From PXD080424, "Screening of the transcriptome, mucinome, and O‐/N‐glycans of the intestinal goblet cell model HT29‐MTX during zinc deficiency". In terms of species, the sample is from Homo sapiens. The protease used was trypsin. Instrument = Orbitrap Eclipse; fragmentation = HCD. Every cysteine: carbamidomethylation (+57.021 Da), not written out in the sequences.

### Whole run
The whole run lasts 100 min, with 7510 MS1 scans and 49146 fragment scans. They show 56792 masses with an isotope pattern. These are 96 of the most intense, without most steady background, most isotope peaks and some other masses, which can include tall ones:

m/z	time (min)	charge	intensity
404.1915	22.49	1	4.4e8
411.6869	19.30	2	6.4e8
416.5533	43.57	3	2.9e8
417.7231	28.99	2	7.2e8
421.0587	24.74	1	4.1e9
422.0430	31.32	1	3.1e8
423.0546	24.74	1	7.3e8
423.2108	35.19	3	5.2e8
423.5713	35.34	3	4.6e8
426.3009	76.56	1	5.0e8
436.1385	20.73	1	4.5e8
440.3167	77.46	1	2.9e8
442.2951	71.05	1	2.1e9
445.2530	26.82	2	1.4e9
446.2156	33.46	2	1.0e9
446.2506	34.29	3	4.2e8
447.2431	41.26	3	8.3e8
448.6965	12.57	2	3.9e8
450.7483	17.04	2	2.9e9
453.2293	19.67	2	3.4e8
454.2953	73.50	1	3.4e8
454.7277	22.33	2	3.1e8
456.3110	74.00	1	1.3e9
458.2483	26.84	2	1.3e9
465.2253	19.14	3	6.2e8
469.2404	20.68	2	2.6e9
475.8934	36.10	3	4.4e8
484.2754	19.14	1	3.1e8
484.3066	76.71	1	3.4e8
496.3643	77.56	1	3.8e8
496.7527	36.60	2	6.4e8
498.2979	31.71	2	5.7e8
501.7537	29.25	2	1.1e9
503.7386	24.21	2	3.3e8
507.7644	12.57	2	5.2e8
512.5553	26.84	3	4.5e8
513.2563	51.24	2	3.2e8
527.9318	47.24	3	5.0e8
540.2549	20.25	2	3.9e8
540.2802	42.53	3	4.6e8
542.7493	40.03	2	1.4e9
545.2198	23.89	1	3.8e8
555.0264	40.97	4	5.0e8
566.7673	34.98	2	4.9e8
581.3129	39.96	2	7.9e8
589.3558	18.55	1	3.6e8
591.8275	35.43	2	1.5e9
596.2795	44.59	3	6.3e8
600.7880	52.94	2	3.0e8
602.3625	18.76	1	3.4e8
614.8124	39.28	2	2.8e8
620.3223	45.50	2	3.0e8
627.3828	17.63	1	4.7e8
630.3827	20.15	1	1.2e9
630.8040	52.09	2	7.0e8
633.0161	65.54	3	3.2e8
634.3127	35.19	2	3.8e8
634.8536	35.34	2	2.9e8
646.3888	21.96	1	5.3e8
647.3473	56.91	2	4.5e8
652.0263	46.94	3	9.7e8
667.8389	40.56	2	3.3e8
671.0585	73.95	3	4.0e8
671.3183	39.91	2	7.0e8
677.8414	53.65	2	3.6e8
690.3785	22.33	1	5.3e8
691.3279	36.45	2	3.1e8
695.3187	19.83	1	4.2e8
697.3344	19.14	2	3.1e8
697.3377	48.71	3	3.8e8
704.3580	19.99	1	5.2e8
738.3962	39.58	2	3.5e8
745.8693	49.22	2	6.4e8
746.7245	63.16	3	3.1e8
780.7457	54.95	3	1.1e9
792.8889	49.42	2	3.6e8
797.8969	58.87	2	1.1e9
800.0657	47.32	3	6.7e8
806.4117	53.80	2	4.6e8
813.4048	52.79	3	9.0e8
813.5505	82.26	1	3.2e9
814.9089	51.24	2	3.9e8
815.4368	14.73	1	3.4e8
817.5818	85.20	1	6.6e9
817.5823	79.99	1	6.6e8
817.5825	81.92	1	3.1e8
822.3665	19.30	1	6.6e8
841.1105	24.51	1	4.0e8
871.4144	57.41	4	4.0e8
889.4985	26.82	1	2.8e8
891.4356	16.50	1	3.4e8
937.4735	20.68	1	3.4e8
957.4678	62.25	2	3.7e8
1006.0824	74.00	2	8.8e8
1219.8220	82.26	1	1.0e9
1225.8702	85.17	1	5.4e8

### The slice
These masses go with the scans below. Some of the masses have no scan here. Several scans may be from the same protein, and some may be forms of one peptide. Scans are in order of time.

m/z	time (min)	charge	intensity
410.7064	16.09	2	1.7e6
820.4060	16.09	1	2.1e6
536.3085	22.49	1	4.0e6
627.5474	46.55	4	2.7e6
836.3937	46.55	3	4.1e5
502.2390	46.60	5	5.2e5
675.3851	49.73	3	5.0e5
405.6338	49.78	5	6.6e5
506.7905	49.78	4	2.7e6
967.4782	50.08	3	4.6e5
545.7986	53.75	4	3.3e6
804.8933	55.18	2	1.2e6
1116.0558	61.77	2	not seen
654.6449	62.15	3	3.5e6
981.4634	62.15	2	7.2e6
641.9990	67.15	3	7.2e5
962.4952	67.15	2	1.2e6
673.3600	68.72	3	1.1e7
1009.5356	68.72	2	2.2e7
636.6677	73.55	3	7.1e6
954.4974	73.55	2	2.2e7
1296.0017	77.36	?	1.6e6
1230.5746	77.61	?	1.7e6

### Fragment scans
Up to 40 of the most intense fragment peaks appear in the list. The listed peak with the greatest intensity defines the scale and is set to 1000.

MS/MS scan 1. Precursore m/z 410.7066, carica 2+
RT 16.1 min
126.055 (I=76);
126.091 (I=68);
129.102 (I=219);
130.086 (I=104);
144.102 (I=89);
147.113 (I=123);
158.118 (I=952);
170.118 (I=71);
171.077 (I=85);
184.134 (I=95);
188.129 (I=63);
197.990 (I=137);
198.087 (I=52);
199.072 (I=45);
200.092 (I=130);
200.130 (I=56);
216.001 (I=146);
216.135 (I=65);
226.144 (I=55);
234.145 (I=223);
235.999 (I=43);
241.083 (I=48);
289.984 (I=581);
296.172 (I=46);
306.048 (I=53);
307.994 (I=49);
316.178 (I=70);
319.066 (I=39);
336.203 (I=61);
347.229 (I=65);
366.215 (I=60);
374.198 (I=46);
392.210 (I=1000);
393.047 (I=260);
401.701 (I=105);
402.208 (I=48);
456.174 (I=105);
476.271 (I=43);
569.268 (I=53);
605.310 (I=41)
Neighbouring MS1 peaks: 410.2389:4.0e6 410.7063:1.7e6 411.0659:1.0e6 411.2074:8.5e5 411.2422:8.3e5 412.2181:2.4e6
Assignment: QSEELSK, almost certain, 98%
Source protein: Protein POF1B (POF1B, Q8WVV4)
Fragment annotation: y1-H2O = 129.102 | y1-NH3 = 130.086 | y1 = 147.113 | b2-H2O = 198.087 | b2-NH3 = 199.072 | y2-H2O = 216.135 | y2 = 234.145 | y3 = 347.229 | prec-H2O++ = 401.701 | b4-H2O = 456.174 | y4 = 476.271 | y5 = 605.310

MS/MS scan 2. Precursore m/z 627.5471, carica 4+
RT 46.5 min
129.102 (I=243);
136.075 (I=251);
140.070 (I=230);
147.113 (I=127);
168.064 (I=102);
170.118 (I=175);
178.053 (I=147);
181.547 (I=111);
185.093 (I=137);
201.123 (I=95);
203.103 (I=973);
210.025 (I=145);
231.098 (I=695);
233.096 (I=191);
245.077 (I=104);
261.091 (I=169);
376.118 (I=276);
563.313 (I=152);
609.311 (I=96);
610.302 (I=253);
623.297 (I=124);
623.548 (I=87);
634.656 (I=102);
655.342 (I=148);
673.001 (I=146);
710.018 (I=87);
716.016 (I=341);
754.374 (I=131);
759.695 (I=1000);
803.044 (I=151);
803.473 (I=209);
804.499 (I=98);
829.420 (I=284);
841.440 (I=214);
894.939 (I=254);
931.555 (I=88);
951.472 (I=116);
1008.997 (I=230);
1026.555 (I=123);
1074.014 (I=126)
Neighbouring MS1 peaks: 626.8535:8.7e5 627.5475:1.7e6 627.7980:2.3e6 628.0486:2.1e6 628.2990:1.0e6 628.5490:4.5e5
Assignment: TEMEDLMSSKDDVGKSVHELEK, almost certain, 99%
Source protein: Myosin-9 (MYH9, P35579)
Fragment annotation: y1-H2O = 129.102 | y1 = 147.113 | a2 = 203.103 | b2 = 231.098 | internal EM-CO = 233.096 | internal ED = 245.077 | internal EM = 261.091 | internal MED = 376.118 | y10++ = 563.313 | prec-NH3++++ = 623.297 | prec-NH3++++ M+1 = 623.548 | y17+++ = 634.656 | y5 = 655.342 | y18+++ = 673.001 | y19+++ = 716.016 | y20+++ = 759.695 | y15++ = 829.420 | y7 = 841.440 | y16++ = 894.939 | y17++ = 951.472 | y18++ = 1008.997 | y9 = 1026.555

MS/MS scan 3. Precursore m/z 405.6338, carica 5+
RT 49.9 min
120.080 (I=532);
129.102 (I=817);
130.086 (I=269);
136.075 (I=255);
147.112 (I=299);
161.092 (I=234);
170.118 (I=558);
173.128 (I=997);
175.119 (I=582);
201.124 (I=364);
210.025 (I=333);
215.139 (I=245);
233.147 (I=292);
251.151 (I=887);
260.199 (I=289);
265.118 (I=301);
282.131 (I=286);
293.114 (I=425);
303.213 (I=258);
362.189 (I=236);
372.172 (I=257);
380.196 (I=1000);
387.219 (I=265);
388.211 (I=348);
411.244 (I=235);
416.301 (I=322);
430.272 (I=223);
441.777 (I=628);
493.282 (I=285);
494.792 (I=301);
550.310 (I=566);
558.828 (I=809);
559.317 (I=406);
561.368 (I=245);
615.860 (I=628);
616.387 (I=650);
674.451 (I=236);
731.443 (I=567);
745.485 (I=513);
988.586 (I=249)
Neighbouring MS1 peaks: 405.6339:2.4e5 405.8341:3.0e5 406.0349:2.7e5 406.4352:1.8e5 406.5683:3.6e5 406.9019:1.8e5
Assignment: LHELTSLLEEKDSLIKR, almost certain, 99%
Source protein: Protein POF1B (POF1B, Q8WVV4)
Fragment annotation: y1 = 175.119 | b2 = 251.151 | y2 = 303.213 | b3-H2O = 362.189 | b3 = 380.196 | y3 = 416.301 | y7++ = 430.272 | b4 = 493.282 | y8++ = 494.792 | y9-H2O++ = 550.310 | y9++ = 559.317 | y10++ = 615.860 | y6 = 731.443 | y8 = 988.586

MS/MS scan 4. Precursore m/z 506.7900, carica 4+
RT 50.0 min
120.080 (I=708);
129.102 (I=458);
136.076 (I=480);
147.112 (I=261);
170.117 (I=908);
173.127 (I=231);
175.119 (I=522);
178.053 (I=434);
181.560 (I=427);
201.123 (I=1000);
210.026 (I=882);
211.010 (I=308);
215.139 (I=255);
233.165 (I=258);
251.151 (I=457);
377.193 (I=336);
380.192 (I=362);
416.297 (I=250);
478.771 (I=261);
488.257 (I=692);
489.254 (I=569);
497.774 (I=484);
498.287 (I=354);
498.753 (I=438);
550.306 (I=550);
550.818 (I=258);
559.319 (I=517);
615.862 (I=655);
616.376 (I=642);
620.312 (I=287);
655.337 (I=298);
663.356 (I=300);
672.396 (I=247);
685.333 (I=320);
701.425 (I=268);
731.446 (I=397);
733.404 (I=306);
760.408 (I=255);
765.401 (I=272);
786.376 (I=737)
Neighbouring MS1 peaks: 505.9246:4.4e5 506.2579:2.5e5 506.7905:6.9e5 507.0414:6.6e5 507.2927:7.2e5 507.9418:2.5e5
Same neutral mass as scan 3, at another charge and at about the same time. Recurring here: scan 3's b2, b3, y1, y3, y6, y9++ and y10++.
Assignment: LHELTSLLEEKDSLIKR, almost certain, 99%
Source protein: Protein POF1B (POF1B, Q8WVV4)
Fragment annotation: y1 = 175.119 | b2 = 251.151 | b3 = 380.192 | y3 = 416.297 | y9-H2O++ = 550.306 | y9++ = 559.319 | y10++ = 615.862 | b6-H2O = 663.356 | y11++ = 672.396 | y6 = 731.446

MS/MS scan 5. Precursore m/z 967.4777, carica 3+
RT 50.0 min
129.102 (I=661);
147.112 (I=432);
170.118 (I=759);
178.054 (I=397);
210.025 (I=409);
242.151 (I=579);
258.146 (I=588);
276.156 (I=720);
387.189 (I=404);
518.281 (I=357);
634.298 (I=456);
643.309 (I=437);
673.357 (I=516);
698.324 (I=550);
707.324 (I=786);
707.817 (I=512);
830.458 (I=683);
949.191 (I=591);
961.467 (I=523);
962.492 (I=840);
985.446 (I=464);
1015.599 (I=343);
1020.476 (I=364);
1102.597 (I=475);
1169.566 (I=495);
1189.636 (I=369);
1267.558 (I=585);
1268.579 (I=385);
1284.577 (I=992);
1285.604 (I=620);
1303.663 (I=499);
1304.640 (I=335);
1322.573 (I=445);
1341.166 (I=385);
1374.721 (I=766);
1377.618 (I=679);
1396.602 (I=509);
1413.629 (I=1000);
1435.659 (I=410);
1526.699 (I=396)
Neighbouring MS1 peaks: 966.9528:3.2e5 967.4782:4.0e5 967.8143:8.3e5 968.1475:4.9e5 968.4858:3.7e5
Assignment: QAQQERDELADEIANSSGKGALALEEK, highly likely, 90%
Source protein: Myosin-9 (MYH9, P35579)
Fragment annotation: y1-H2O = 129.102 | y1 = 147.112 | internal GAL = 242.151 | y2-H2O = 258.146 | y2 = 276.156 | y3-H2O = 387.189 | y4 = 518.281 | b12-H2O++ = 698.324 | b12++ = 707.324 | y8 = 830.458 | prec-H2O+++ = 961.467 | b8 = 985.446 | y11 = 1102.597 | b10 = 1169.566 | y12 = 1189.636 | b11-NH3 = 1267.558 | b11 = 1284.577 | y13 = 1303.663 | b25-NH3++ = 1304.640 | y14 = 1374.721 | b12-NH3 = 1396.602 | b12 = 1413.629 | b13 = 1526.699

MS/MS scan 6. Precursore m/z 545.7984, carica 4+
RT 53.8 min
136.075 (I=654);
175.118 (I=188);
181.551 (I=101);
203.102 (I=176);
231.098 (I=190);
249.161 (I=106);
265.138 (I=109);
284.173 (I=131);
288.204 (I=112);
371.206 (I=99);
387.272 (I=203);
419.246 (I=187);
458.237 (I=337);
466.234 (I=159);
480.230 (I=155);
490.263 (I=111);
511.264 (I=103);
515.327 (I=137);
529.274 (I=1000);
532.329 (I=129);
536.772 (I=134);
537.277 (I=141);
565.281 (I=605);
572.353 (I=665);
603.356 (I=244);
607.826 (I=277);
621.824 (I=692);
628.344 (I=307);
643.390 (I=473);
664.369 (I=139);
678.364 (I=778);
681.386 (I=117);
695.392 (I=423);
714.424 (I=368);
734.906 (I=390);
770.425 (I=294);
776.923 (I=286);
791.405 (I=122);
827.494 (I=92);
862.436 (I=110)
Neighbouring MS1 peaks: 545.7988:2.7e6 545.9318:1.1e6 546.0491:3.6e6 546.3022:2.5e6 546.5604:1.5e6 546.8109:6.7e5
Assignment: TENTKKVIQYLAYVASSHK, highly likely, 90%
Source protein: Myosin-9 (MYH9, P35579)
Fragment annotation: imm Y = 136.075 | a2 = 203.102 | b2 = 231.098 | y5++ = 265.138 | y2 = 284.173 | y3 = 371.206 | y4 = 458.237 | y5-H2O = 511.264 | y5 = 529.274 | y6 = 628.344 | b12++ = 695.392 | b13++ = 776.923 | y7 = 791.405 | y8 = 862.436

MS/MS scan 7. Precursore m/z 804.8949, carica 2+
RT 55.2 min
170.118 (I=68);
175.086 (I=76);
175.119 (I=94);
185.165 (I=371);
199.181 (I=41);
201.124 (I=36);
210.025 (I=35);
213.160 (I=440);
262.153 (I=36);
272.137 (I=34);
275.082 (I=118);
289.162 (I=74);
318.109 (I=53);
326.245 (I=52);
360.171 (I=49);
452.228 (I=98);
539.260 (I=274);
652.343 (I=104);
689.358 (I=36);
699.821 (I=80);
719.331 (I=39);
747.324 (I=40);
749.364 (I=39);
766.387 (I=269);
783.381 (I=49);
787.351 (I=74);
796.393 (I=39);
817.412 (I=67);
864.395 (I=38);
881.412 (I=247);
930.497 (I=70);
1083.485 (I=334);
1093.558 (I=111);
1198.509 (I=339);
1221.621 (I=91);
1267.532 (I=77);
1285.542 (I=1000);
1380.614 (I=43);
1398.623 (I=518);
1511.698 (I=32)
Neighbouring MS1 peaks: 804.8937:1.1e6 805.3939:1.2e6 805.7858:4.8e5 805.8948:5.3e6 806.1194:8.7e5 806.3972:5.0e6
Assignment: CGGIQYLQNAIESR, highly likely, 90%
Source protein: Unconventional myosin-VI (MYO6, Q9UM54)
Fragment annotation: y1 = 175.119 | y2 = 262.153 | b3 = 275.082 | y6 = 689.358 | prec-NH3++ = 796.393 | y7 = 817.412 | y8 = 930.497 | y9 = 1093.558 | y10 = 1221.621

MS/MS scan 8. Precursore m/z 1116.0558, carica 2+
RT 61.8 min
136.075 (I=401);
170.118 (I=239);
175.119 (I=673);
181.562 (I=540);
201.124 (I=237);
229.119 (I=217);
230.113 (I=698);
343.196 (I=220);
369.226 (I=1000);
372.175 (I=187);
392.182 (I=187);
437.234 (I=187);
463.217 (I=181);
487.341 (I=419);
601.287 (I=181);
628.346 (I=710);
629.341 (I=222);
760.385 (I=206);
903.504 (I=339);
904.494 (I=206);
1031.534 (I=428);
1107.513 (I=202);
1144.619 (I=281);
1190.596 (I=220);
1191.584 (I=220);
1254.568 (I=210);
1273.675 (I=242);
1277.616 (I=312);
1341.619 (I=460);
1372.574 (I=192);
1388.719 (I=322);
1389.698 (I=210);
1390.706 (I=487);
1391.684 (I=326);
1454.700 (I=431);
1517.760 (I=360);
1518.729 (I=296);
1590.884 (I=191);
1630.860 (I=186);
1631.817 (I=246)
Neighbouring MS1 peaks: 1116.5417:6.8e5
Assignment: TQLEELEDELQATEDAKLR, almost certain, 99%
Source protein: Myosin-9 (MYH9, P35579) (or a close relative)
Fragment annotation: y1 = 175.119 | b2 = 230.113 | b3 = 343.196 | internal LEE = 372.175 | y4 = 487.341 | b5 = 601.287 | y11-H2O++ = 628.346 | y8 = 903.504 | y9 = 1031.534 | y10 = 1144.619 | y11 = 1273.675 | y12 = 1388.719 | y13 = 1517.760 | y14 = 1630.860

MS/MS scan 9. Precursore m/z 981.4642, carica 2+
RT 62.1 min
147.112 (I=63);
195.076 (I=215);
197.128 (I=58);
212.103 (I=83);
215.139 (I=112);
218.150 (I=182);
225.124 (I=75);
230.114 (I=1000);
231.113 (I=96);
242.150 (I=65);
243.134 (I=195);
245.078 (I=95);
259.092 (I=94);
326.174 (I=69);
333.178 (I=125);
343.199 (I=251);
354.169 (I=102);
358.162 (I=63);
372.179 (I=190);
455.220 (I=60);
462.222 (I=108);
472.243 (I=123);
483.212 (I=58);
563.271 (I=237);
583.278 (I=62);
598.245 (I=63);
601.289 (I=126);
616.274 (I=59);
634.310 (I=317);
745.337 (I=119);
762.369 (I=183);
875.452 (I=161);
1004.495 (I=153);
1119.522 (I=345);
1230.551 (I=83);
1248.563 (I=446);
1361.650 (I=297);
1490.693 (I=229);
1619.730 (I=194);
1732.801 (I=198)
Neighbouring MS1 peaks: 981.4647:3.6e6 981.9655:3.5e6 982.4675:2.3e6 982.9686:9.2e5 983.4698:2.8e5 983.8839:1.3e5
Against scan 8, this peptide measures about 269.18 Da lighter. Recurring here: scan 8's b2, b3 and b5. Shifted by that mass: that scan's y8 to 634.310 (y6 here), y10 to 875.452 (y8 here), y11 to 1004.495 (y9 here), y12 to 1119.522 (y10 here), y13 to 1248.563 (y11 here).
Assignment: TQLEELEDELQATEDAK, almost certain, 99%
Source protein: Myosin-9 (MYH9, P35579) (or a close relative)
Fragment annotation: y1 = 147.112 | b2-H2O = 212.103 | internal LE-CO = 215.139 | y2 = 218.150 | internal LE-H2O = 225.124 | b2 = 230.114 | internal QL = 242.150 | internal LE = 243.134 | internal ED = 245.078 | internal EE = 259.092 | b3-NH3 = 326.174 | y3 = 333.178 | b3 = 343.199 | internal LEE-H2O = 354.169 | internal LED = 358.162 | internal LEE = 372.179 | b4-NH3 = 455.220 | y4 = 462.222 | b4 = 472.243 | y5 = 563.271 | b5-H2O = 583.278 | b5 = 601.289 | y11-NH3++ = 616.274 | y6 = 634.310 | y7-NH3 = 745.337 | y7 = 762.369 | y8 = 875.452 | y9 = 1004.495 | y10 = 1119.522 | y11-H2O = 1230.551 | y11 = 1248.563 | y12 = 1361.650 | y13 = 1490.693 | y14 = 1619.730

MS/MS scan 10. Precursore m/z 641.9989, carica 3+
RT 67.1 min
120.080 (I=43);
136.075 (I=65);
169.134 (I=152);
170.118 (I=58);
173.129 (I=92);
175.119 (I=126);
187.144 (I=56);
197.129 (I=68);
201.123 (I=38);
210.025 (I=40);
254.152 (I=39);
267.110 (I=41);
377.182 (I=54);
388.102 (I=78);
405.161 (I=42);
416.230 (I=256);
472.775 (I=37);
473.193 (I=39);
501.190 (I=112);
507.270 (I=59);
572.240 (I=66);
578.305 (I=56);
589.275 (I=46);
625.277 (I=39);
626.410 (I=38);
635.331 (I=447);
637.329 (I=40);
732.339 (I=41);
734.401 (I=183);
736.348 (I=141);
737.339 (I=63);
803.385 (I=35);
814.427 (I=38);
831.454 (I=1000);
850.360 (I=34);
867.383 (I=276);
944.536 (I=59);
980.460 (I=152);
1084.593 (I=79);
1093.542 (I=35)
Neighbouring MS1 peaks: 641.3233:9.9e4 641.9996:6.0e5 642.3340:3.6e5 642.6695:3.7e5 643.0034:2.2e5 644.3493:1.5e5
Assignment: LAM[+15.9949]QEFMILPVGAANFR, almost certain, 98%
Source protein: Alpha-enolase (ENO1, P06733)
Fragment annotation: imm F = 120.080 | internal PV-CO = 169.134 | y1 = 175.119 | internal PV = 197.129 | internal PVG = 254.152 | y8++ = 416.230 | y9++ = 472.775 | y4 = 507.270 | b5-NH3 = 572.240 | y5 = 578.305 | b5 = 589.275 | y6 = 635.331 | y7 = 734.401 | b6 = 736.348 | b7-CH4SO = 803.385 | y8-NH3 = 814.427 | y8 = 831.454 | b7-NH3 = 850.360 | b7 = 867.383 | y9 = 944.536 | b8 = 980.460 | b9 = 1093.542

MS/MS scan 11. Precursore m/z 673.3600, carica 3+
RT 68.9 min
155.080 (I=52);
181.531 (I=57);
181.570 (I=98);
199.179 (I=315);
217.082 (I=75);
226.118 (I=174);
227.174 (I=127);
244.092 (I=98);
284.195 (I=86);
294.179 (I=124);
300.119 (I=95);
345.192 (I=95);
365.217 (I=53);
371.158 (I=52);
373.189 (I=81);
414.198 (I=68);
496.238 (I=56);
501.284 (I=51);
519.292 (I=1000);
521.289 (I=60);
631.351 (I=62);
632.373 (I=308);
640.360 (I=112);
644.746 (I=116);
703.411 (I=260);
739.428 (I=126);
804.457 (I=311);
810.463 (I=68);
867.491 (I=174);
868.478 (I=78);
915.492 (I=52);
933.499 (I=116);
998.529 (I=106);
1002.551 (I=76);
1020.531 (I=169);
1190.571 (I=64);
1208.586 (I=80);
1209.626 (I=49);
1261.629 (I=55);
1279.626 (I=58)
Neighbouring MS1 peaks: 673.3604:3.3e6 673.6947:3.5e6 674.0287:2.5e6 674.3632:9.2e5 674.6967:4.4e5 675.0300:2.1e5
Assignment: IIGLDQVAGMSETALPGAFK, almost certain, 99%
Source protein: Myosin-9 (MYH9, P35579)
Fragment annotation: internal PG = 155.080 | a2 = 199.179 | internal SE = 217.082 | internal PGA = 226.118 | b2 = 227.174 | internal DQ = 244.092 | b3 = 284.195 | y2 = 294.179 | y3 = 365.217 | internal GLDQ = 414.198 | y5 = 519.292 | y6 = 632.373 | b6 = 640.360 | y7 = 703.411 | b7 = 739.428 | y8 = 804.457 | b8 = 810.463 | b9 = 867.491 | y9-H2O = 915.492 | y9 = 933.499 | b10 = 998.529 | y10 = 1020.531 | y12-H2O = 1190.571 | y12 = 1208.586 | y13-H2O = 1261.629 | y13 = 1279.626

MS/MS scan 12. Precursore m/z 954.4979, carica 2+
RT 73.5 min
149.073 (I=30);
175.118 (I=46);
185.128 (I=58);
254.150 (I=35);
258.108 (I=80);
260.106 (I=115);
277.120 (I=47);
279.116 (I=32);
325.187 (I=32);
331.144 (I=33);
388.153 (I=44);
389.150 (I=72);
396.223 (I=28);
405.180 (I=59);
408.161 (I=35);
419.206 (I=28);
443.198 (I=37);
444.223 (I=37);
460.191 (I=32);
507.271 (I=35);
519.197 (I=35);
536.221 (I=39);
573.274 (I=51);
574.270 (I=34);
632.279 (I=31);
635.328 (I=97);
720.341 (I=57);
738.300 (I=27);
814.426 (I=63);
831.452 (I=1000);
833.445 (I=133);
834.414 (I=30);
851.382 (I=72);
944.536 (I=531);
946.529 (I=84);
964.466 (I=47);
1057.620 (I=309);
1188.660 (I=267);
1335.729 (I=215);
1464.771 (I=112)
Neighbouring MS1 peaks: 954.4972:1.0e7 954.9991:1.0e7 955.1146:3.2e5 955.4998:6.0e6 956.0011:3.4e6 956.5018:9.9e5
Compared with scan 10, this peptide measures about 15.99 Da lighter. The peaks in common include that scan's y1, y4, y6, y8 and y9. Moved by the same mass: scan 10's b5 to 573.274, b6 to 720.341, b7 to 851.382, b8 to 964.466.
Assignment: LAMQEFMILPVGAANFR, almost certain, 99%
Source protein: Alpha-enolase (ENO1, P06733)
Fragment annotation: y1 = 175.118 | b2 = 185.128 | internal PVG = 254.150 | internal QE = 258.108 | internal MQ = 260.106 | internal EF = 277.120 | internal FM = 279.116 | internal PVGA = 325.187 | internal AMQ = 331.144 | internal MQE = 389.150 | internal PVGAA = 396.223 | internal QEF = 405.180 | internal EFM = 408.161 | y3-NH3 = 419.206 | y4 = 507.271 | internal MQEF = 536.221 | b5 = 573.274 | y6 = 635.328 | b6 = 720.341 | y8-NH3 = 814.426 | y8 = 831.452 | b7 = 851.382 | y9 = 944.536 | b8 = 964.466 | y10 = 1057.620 | y11 = 1188.660 | y12 = 1335.729 | y13 = 1464.771

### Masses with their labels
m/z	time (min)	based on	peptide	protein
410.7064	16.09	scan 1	QSEELSK	POF1B
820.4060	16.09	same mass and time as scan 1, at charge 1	QSEELSK	POF1B
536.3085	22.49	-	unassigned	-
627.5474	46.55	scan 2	TEMEDLMSSKDDVGKSVHELEK	MYH9
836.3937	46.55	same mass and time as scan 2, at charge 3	TEMEDLMSSKDDVGKSVHELEK	MYH9
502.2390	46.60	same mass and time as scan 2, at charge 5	TEMEDLMSSKDDVGKSVHELEK	MYH9
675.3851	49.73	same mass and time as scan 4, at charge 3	LHELTSLLEEKDSLIKR	POF1B
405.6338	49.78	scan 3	LHELTSLLEEKDSLIKR	POF1B
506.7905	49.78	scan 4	LHELTSLLEEKDSLIKR	POF1B
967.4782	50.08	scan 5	QAQQERDELADEIANSSGKGALALEEK	MYH9
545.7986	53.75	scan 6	TENTKKVIQYLAYVASSHK	MYH9
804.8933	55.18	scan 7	CGGIQYLQNAIESR	MYO6
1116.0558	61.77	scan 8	TQLEELEDELQATEDAKLR	MYH9 (or a close relative)
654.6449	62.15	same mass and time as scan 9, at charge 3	TQLEELEDELQATEDAK	MYH9 (or a close relative)
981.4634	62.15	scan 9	TQLEELEDELQATEDAK	MYH9 (or a close relative)
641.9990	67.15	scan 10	LAM[+15.9949]QEFMILPVGAANFR	ENO1
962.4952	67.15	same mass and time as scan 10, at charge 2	LAM[+15.9949]QEFMILPVGAANFR	ENO1
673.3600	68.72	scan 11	IIGLDQVAGMSETALPGAFK	MYH9
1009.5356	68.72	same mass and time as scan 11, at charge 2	IIGLDQVAGMSETALPGAFK	MYH9
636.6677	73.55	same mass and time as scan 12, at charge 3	LAMQEFMILPVGAANFR	ENO1
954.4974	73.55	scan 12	LAMQEFMILPVGAANFR	ENO1
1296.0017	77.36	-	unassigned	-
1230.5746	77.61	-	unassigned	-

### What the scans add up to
- Scans 1, 3 and 4: 2 peptides of Protein POF1B (POF1B, Q8WVV4). These scans cover residues 503-526 of its 589 residues.
- Scans 2, 5, 6, 8, 9 and 11: 6 peptides of Myosin-9 (MYH9, P35579). These scans cover residues 181-199, 618-637, 1504-1525, 1539-1557 and 1698-1724 of its 1960 residues. 2 of the peptides could also come from a close relative.